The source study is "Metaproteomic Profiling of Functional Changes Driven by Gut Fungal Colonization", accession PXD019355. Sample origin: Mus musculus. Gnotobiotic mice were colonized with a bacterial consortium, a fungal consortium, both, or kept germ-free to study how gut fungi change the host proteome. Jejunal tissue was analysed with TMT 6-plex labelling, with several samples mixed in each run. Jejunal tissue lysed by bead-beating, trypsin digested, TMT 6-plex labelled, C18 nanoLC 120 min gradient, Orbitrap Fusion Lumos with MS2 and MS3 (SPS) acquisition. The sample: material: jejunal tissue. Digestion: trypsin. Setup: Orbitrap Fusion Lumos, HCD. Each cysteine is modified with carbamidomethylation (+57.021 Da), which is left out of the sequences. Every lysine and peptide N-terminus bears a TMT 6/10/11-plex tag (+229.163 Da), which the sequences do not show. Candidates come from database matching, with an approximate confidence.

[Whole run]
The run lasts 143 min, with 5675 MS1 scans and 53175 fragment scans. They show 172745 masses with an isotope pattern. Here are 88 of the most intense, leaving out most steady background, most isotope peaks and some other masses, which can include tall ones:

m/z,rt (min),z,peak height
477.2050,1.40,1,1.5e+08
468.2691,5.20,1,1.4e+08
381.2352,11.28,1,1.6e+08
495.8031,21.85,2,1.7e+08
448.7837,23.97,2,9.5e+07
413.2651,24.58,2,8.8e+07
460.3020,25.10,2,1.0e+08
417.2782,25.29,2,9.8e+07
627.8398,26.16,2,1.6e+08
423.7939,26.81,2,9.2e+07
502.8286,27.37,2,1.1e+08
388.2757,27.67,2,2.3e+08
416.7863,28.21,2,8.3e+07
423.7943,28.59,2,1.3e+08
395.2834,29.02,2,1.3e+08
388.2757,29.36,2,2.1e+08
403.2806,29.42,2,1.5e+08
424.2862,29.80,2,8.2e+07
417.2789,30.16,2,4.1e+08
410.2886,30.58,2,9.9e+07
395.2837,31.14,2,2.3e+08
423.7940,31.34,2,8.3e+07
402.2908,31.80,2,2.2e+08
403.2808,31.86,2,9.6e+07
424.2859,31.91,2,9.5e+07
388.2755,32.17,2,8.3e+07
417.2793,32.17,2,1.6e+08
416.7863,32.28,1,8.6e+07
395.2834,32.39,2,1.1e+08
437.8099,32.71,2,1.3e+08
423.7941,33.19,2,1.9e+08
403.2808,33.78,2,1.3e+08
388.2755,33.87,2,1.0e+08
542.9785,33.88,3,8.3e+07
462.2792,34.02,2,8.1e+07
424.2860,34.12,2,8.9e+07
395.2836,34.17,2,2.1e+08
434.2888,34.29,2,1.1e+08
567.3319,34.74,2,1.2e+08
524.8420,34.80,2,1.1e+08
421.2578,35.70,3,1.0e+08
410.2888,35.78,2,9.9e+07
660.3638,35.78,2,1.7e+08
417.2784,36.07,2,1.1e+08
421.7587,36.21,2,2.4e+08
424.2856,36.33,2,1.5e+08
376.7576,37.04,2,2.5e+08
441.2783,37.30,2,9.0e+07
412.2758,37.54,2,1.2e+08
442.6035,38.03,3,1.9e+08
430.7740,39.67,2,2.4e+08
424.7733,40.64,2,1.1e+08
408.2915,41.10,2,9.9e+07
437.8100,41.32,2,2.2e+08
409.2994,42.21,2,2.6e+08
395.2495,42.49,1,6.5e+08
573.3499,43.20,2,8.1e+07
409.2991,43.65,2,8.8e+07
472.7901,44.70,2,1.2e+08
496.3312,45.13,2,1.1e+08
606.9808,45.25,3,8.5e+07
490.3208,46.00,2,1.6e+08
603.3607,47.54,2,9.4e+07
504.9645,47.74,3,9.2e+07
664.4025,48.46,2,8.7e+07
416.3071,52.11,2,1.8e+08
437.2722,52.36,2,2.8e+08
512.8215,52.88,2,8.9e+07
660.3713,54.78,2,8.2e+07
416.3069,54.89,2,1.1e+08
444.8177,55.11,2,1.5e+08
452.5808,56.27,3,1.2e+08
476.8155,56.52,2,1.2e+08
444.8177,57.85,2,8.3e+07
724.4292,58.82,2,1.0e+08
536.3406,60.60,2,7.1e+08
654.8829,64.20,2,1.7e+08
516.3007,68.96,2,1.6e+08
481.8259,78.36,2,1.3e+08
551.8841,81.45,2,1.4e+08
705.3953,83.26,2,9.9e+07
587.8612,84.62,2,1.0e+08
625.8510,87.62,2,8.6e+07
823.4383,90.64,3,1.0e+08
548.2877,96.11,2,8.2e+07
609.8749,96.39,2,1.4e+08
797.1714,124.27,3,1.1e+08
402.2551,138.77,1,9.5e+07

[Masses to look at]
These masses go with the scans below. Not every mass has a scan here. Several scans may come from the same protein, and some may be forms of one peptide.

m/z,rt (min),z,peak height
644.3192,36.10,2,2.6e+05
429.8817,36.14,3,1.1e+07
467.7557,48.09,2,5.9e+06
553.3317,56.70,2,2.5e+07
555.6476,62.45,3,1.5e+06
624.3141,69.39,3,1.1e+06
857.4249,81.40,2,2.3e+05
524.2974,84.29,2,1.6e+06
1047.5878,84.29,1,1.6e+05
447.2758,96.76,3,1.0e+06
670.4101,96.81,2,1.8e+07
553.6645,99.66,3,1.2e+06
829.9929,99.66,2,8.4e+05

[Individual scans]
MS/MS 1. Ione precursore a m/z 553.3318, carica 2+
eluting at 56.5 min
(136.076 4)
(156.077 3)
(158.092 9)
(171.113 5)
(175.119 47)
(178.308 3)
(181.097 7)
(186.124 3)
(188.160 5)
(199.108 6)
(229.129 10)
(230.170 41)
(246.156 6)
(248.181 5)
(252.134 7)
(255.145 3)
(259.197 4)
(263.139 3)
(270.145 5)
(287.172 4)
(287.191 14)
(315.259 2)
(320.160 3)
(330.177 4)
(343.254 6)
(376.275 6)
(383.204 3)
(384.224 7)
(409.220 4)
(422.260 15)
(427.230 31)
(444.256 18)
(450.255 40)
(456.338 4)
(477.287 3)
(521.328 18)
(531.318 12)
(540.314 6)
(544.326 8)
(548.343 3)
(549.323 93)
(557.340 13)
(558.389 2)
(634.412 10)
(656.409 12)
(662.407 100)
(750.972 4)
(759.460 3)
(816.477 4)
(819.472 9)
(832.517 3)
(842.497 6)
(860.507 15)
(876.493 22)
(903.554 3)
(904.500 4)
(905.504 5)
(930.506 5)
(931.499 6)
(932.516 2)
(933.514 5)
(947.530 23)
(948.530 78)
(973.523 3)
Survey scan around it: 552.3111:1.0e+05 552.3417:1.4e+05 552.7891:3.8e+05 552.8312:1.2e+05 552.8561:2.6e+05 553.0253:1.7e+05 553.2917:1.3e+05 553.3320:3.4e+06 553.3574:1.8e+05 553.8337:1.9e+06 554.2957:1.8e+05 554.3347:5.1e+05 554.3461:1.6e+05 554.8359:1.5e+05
Hits: {"GYVLPTAR": "99%"}
Ions assigned:
ion	m/z
y(1)	175.119
y(2)	246.156
y(4)	444.256
y(5)	557.340
y(6)	656.409
y(7)	819.472
b(1)	287.191
b(2)	450.255
b(3)	549.323
b(4)	662.407
b(5)	759.460
b(6)	860.507
y(1)-NH3	158.092
y(2)-NH3	229.129
y(3)-NH3	330.177
y(4)-NH3	427.230
y(5)-NH3	540.314
b(3)-H2O	531.318
b(6)-H2O	842.497
a(1)	259.197
a(2)	422.260
a(3)	521.328
a(4)	634.412
a(6)	832.517
p-H2O++	544.326
internal PT-CO	171.113
internal PT-H2O	181.097
internal PT	199.108
internal PTA-H2O	252.134
internal YV	263.139
internal PTA	270.145
imm. Y	136.076
cleaved tag	230.170

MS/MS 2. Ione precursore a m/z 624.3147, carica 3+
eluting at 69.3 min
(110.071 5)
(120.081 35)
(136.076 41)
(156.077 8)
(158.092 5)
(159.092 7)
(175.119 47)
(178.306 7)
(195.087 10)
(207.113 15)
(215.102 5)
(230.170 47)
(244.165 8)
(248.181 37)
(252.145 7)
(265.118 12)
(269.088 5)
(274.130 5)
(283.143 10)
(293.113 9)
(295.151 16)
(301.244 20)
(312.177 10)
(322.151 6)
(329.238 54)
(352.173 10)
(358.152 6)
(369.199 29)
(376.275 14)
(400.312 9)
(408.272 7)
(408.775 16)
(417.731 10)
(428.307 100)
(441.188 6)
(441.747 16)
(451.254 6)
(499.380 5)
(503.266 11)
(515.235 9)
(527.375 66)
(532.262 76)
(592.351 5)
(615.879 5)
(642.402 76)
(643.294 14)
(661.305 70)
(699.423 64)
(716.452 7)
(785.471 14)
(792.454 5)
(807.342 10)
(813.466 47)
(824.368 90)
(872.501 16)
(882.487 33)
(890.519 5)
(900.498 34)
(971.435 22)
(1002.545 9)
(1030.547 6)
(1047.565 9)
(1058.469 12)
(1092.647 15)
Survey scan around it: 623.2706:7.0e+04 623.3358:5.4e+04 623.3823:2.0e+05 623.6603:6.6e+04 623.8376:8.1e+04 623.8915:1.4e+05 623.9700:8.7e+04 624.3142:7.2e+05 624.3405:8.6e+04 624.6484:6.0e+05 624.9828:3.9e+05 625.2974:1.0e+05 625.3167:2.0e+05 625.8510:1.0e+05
Hits: {"VVVN[+0.9840]GNSFYEYGHR": "99%"}
Ions assigned:
ion	m/z
y(1)	175.119
y(2)	312.177
y(3)	369.199
y(4)	532.262
y(5)	661.305
y(6)	824.368
y(7)	971.435
y(8)	1058.469
b(1)	329.238
b(2)	428.307
b(3)	527.375
b(4)	642.402
b(5)	699.423
b(6)	813.466
b(7)	900.498
b(8)	1047.565
y(1)-NH3	158.092
y(2)-NH3	295.151
y(3)-NH3	352.173
y(4)-NH3	515.235
y(5)-H2O	643.294
y(5)-H2O++	322.151
y(6)-NH3	807.342
b(7)-H2O	882.487
b(8)-NH3	1030.547
a(1)	301.244
a(2)	400.312
a(3)	499.380
a(6)	785.471
a(7)	872.501
internal GH	195.087
internal VN[+0.9840]	215.102
internal YE-CO	265.118
internal YE	293.113
internal YGH	358.152
imm. H	110.071
imm. F	120.081
imm. Y	136.076
cleaved tag	230.170

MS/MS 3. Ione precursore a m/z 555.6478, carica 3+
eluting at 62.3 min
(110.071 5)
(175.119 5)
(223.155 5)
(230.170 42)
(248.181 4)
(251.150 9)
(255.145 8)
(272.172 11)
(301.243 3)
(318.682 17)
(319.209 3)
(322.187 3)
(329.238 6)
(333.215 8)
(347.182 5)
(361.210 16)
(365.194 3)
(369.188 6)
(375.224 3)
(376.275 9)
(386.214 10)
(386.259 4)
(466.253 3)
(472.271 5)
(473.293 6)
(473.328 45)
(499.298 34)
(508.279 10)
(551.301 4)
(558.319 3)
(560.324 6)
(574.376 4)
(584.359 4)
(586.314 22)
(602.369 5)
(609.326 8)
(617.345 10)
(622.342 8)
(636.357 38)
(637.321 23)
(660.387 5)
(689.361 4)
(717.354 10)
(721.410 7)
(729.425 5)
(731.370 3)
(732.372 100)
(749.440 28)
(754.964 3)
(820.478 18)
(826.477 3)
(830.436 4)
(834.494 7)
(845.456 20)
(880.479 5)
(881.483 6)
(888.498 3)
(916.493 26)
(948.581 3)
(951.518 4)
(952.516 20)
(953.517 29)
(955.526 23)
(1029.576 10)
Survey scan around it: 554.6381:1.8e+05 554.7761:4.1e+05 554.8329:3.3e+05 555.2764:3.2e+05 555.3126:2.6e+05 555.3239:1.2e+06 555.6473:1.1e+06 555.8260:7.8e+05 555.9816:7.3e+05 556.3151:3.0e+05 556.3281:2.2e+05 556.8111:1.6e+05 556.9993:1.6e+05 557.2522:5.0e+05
Hits: {"VGSSGDIALHLNPR": "99%"}
Ions assigned:
ion	m/z
y(1)	175.119
y(2)	272.172
y(3)	386.214
y(4)	499.298
y(5)	636.357
y(5)++	318.682
y(6)	749.440
y(6)++	375.224
y(7)	820.478
b(1)	329.238
b(2)	386.259
b(3)	473.293
b(4)	560.324
b(5)	617.345
b(6)	732.372
b(7)	845.456
b(8)	916.493
b(9)	1029.576
y(2)-NH3	255.145
y(3)-NH3	369.188
a(1)	301.243
a(8)	888.498
internal LH-CO	223.155
internal LH	251.150
internal ALH	322.187
internal HLN	365.194
imm. H	110.071
cleaved tag	230.170

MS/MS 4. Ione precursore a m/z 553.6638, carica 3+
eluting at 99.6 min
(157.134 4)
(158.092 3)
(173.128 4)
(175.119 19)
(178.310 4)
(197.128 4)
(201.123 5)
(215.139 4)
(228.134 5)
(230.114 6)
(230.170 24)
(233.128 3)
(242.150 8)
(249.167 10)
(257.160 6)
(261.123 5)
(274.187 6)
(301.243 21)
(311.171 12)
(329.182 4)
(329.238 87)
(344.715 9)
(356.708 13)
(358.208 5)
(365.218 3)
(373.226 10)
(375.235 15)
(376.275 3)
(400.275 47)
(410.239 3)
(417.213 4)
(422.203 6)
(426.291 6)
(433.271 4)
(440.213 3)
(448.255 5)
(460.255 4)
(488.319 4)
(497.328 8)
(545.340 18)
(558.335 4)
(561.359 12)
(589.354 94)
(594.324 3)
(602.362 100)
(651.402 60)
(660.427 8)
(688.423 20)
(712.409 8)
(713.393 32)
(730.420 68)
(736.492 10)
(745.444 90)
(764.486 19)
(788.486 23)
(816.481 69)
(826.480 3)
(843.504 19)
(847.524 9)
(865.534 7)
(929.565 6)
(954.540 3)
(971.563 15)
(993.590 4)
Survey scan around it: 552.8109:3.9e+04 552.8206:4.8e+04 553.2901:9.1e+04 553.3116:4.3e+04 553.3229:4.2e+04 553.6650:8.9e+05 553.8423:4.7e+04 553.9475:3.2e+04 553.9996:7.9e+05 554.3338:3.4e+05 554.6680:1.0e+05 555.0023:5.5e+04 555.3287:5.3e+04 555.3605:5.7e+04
Hits: {"VPYVGALQGGLTVR": "99%"}
Ions assigned:
ion	m/z
y(1)	175.119
y(2)	274.187
y(3)	375.235
y(4)	488.319
y(5)	545.340
y(6)	602.362
y(7)	730.420
y(8)	843.504
y(10)	971.563
b(1)	329.238
b(2)	426.291
b(3)	589.354
b(4)	688.423
b(5)	745.444
b(6)	816.481
b(7)	929.565
y(1)-NH3	158.092
y(2)-NH3	257.160
y(3)-NH3	358.208
y(7)-H2O	712.409
y(7)-NH3	713.393
y(7)-H2O++	356.708
y(8)-NH3	826.480
y(10)-NH3	954.540
a(1)	301.243
a(3)	561.359
a(4)	660.427
a(6)	788.486
internal TV-CO	173.128
internal LT-H2O	197.128
internal TV	201.123
internal LT	215.139
internal VGA	228.134
internal PY-CO	233.128
internal LQ	242.150
internal PY	261.123
internal GGLT	329.182
internal PYVG	417.213
cleaved tag	230.170

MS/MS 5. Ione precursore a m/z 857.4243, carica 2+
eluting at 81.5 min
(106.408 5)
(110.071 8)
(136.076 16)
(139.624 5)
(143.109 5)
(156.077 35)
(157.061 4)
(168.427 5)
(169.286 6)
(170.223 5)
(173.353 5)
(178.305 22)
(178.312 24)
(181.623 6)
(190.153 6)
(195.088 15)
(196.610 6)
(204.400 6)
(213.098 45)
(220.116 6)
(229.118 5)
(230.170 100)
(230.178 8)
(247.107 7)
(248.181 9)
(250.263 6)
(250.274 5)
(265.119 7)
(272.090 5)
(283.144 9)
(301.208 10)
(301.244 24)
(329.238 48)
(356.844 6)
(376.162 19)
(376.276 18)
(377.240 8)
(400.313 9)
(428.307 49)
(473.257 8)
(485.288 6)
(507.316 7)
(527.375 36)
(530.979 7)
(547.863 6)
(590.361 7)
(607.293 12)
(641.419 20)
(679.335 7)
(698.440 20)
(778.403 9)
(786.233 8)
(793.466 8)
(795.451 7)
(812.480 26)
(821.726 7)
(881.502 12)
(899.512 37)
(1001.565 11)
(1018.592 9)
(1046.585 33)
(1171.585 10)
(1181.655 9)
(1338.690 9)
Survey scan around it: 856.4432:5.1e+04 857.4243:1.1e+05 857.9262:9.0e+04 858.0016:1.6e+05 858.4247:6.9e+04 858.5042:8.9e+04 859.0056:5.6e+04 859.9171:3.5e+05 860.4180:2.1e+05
Against scan 2, this peptide measures about 157.09 Da lighter. Recurring here: that scan's b(1), b(2) and b(3).
Hits: {"VVVNGNSFYEYGH": "99%"}
Ions assigned:
ion	m/z
y(1)	156.077
y(2)	213.098
y(3)	376.162
b(1)	329.238
b(2)	428.307
b(3)	527.375
b(4)	641.419
b(5)	698.440
b(6)	812.480
b(7)	899.512
b(8)	1046.585
b(10)	1338.690
y(2)-H2O	195.088
b(6)-NH3	795.451
b(7)-H2O	881.502
a(1)	301.244
a(2)	400.313
a(8)	1018.592
imm. H	110.071
imm. Y	136.076
cleaved tag	230.170

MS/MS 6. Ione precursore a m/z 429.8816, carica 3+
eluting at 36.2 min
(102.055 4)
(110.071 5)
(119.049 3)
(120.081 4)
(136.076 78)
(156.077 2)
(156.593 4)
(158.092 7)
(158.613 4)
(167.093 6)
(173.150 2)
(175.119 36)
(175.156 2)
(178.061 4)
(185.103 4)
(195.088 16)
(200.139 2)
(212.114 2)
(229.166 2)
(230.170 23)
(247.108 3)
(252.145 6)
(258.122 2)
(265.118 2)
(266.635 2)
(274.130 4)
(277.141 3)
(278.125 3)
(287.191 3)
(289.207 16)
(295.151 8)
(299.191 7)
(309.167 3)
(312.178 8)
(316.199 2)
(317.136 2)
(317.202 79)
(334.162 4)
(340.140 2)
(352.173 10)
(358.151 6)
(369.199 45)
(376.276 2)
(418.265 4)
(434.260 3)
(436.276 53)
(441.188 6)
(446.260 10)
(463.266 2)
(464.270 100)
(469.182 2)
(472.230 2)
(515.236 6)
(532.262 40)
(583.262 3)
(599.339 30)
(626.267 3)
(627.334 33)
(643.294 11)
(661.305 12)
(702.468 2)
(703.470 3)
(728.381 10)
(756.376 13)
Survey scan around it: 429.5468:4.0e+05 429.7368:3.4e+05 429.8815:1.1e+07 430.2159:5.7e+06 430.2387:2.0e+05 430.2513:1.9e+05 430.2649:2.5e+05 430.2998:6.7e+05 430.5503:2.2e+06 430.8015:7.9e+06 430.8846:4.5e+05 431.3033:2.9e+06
Relative to scan 2, this peptide measures about 583.30 Da lighter. Shared peaks include scan 2's y(1), y(2), y(3), y(4) and y(5). Moved by the same mass: scan 2's b(7) to 317.202 (b(1) here), b(8) to 464.270 (b(2) here).
Hits: {"SFYEYGHR": "99%"}
Ions assigned:
ion	m/z
y(1)	175.119
y(2)	312.178
y(2)++	156.593
y(3)	369.199
y(3)++	185.103
y(4)	532.262
y(4)++	266.635
y(5)	661.305
b(1)	317.202
b(2)	464.270
b(3)	627.334
b(4)	756.376
y(1)-NH3	158.092
y(2)-NH3	295.151
y(3)-NH3	352.173
y(4)-NH3	515.236
y(4)-NH3++	258.122
y(5)-H2O	643.294
b(2)-H2O	446.260
a(1)	289.207
a(2)	436.276
a(3)	599.339
a(4)	728.381
internal GH-CO	167.093
internal GH	195.088
internal YGH	358.151
imm. E	102.055
imm. H	110.071
imm. F	120.081
imm. Y	136.076
cleaved tag	230.170

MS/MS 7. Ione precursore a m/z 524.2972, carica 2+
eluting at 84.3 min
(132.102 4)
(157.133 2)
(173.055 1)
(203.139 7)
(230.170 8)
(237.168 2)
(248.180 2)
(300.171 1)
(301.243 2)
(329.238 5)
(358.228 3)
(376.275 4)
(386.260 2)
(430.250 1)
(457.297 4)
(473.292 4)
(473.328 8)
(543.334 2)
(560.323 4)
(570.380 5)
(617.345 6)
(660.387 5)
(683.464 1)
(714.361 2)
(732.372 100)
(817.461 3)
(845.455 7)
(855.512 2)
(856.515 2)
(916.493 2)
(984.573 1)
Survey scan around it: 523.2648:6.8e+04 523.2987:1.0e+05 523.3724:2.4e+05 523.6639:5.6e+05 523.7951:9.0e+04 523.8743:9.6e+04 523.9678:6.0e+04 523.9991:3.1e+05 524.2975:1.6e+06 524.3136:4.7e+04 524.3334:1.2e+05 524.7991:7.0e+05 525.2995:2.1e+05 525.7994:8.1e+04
Relative to scan 3, this peptide measures about 617.34 Da lighter. Recurring here: scan 3's b(1), b(2), b(3), b(4), b(5), b(6), b(7) and b(8). Moved by the same mass: scan 3's y(6) to 132.102 (y(1) here), y(7) to 203.139 (y(2) here).
Hits: {"VGSSGDIAL": "99%"}
Ions assigned:
ion	m/z
y(1)	132.102
y(2)	203.139
b(1)	329.238
b(2)	386.260
b(3)	473.292
b(4)	560.323
b(5)	617.345
b(6)	732.372
b(7)	845.455
b(8)	916.493
b(6)-H2O	714.361
a(1)	301.243
a(7)	817.461
internal GD	173.055
cleaved tag	230.170

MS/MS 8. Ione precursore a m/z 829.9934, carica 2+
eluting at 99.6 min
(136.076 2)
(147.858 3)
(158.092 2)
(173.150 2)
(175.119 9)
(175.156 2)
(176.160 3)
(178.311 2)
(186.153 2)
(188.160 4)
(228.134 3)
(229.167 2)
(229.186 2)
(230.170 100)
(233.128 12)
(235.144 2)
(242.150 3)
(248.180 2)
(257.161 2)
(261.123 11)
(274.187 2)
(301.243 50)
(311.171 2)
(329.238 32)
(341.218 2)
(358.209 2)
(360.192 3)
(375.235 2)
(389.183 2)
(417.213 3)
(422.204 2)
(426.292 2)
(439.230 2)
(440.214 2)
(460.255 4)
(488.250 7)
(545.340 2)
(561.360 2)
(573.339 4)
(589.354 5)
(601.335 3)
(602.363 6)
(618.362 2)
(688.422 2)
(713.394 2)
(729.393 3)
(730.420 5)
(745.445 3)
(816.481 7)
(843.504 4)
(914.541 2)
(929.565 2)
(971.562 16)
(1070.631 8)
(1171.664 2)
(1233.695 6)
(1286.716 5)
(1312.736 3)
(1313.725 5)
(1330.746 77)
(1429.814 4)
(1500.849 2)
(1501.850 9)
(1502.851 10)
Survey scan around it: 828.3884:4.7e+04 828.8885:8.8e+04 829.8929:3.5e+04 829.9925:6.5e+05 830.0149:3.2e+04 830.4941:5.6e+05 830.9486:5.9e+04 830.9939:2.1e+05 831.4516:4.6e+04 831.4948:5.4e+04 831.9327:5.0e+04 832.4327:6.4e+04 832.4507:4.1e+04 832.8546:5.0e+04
Same neutral mass as scan 4, at another charge and at about the same time. Shared peaks include that scan's y(1), y(2), y(3), y(5), y(6), y(7), y(8) and y(10).
Hits: {"VPYVGALQGGLTVR": "99%"}
Ions assigned:
ion	m/z
y(1)	175.119
y(2)	274.187
y(3)	375.235
y(5)	545.340
y(6)	602.363
y(7)	730.420
y(8)	843.504
y(9)	914.541
y(10)	971.562
y(11)	1070.631
y(12)	1233.695
y(13)	1330.746
b(1)	329.238
b(2)	426.292
b(3)	589.354
b(4)	688.422
b(5)	745.445
b(6)	816.481
b(7)	929.565
b(10)	1171.664
y(1)-NH3	158.092
y(2)-NH3	257.161
y(3)-NH3	358.209
y(7)-NH3	713.394
y(13)-H2O	1312.736
y(13)-NH3	1313.725
a(1)	301.243
a(3)	561.360
internal VGA	228.134
internal PY-CO	233.128
internal LQ	242.150
internal PY	261.123
internal VGAL	341.218
internal PYV	360.192
internal PYVG	417.213
internal PYVGA	488.250
internal PYVGAL	601.335
imm. Y	136.076
cleaved tag	230.170

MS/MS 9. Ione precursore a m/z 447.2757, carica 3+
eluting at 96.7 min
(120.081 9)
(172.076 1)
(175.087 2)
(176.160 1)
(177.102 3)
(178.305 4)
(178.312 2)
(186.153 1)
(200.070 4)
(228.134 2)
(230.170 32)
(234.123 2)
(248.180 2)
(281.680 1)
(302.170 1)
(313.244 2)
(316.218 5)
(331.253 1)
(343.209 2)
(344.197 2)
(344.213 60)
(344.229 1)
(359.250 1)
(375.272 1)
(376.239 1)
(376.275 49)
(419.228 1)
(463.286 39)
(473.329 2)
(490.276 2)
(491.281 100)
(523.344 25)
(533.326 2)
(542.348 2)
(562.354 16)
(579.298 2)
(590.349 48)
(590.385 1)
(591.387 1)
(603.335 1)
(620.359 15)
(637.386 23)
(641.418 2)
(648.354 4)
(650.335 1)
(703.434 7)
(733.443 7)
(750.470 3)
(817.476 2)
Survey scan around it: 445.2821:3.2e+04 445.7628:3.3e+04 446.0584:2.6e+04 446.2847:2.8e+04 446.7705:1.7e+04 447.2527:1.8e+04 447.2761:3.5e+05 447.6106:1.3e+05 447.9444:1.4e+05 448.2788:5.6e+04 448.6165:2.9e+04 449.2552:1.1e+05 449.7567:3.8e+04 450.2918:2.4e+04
Hits: {"NFVINFK": "99%"}
Ions assigned:
ion	m/z
y(1)	376.275
y(2)	523.344
y(3)	637.386
y(4)	750.470
b(1)	344.213
b(2)	491.281
b(3)	590.349
b(4)	703.434
b(5)	817.476
y(1)-NH3	359.250
y(3)-NH3	620.359
y(4)-NH3	733.443
a(1)	316.218
a(2)	463.286
a(3)	562.354
internal IN	228.134
imm. F	120.081
cleaved tag	230.170

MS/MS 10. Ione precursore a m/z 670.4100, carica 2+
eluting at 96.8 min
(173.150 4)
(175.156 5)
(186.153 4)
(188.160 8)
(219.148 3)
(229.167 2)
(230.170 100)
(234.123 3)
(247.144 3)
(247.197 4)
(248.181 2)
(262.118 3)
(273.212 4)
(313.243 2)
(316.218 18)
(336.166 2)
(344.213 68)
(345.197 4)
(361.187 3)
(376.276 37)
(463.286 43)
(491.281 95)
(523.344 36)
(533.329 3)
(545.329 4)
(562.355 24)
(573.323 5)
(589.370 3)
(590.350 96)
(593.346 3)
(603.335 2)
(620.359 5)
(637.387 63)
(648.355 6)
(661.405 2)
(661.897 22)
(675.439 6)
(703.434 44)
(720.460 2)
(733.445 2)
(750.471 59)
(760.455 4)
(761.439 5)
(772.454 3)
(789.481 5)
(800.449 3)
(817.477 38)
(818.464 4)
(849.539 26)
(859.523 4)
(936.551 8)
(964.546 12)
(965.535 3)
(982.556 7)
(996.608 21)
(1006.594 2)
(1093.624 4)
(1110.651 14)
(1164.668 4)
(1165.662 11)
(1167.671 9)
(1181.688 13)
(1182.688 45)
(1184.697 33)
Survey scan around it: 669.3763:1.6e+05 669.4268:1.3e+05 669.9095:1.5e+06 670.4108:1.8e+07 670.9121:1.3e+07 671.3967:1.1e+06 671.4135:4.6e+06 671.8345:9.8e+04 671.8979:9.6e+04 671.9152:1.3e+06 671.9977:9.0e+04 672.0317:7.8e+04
Same neutral mass as scan 9, at another charge and at about the same time. Recurring here: that scan's b(2), b(3), b(4), b(5), y(1), y(2), y(3) and y(4).
Hits: {"NFVINFK": "99%"}
Ions assigned:
ion	m/z
y(1)	376.276
y(2)	523.344
y(3)	637.387
y(4)	750.471
y(5)	849.539
y(6)	996.608
b(1)	344.213
b(2)	491.281
b(3)	590.350
b(4)	703.434
b(5)	817.477
b(6)	964.546
y(3)-NH3	620.359
y(4)-NH3	733.445
b(3)-NH3	573.323
b(5)-NH3	800.449
a(1)	316.218
a(2)	463.286
a(3)	562.355
a(4)	675.439
a(5)	789.481
a(6)	936.551
p-H2O++	661.405
p-NH3++	661.897
internal FV-CO	219.148
internal NF-CO	234.123
internal FV	247.144
internal NF	262.118
cleaved tag	230.170

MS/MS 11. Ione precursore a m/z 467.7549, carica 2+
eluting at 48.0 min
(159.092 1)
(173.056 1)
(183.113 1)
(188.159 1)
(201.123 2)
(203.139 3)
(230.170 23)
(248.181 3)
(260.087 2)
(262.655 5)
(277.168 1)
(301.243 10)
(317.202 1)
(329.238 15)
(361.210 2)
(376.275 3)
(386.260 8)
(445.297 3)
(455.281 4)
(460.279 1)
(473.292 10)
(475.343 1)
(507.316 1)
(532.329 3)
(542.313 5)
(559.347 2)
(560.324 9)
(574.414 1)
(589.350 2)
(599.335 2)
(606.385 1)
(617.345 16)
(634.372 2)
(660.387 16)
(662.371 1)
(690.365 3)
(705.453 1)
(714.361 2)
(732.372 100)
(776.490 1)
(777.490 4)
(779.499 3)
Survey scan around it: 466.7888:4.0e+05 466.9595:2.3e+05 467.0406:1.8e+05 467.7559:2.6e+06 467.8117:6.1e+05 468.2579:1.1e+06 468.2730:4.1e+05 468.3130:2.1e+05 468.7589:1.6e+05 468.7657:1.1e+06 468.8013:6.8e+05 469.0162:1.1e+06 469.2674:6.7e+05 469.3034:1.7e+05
Compared with scan 7, the neutral mass is about 113.08 Da lighter. Recurring here: scan 7's b(1), b(2), b(3), b(4), b(5) and b(6).
Hits: {"VGSSGDIA": "99%"}
Ions assigned:
ion	m/z
y(2)	203.139
b(1)	329.238
b(2)	386.260
b(3)	473.292
b(4)	560.324
b(5)	617.345
b(6)	732.372
b(3)-H2O	455.281
b(4)-H2O	542.313
b(5)-H2O	599.335
b(6)-H2O	714.361
a(1)	301.243
a(3)	445.297
a(4)	532.329
a(5)	589.350
internal GD	173.056
internal SGD	260.087
cleaved tag	230.170

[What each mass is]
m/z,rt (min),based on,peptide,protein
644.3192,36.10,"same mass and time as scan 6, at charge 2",SFYEYGHR,Lgals4
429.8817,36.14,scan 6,SFYEYGHR,Lgals4
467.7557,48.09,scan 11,VGSSGDIA,Lgals4
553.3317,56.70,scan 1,GYVLPTAR,Lgals4
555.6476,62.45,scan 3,VGSSGDIALHLNPR,Lgals4
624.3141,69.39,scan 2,VVVN[+0.9840]GNSFYEYGHR,Lgals4
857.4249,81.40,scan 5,VVVNGNSFYEYGH,Lgals4
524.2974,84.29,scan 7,VGSSGDIAL,Lgals4
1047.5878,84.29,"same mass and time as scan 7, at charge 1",VGSSGDIAL,Lgals4
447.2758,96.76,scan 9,NFVINFK,Lgals4
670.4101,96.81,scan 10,NFVINFK,Lgals4
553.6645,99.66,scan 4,VPYVGALQGGLTVR,Lgals4
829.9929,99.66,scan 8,VPYVGALQGGLTVR,Lgals4

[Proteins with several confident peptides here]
- Scans 1, 2, 3, 4, 5, 6, 7, 8, 9, 10 and 11: 9 peptides of Galectin-4 (Lgals4, Q8K419). These scans cover residues 114-127, 196-209 and 216-244 of its 326 residues.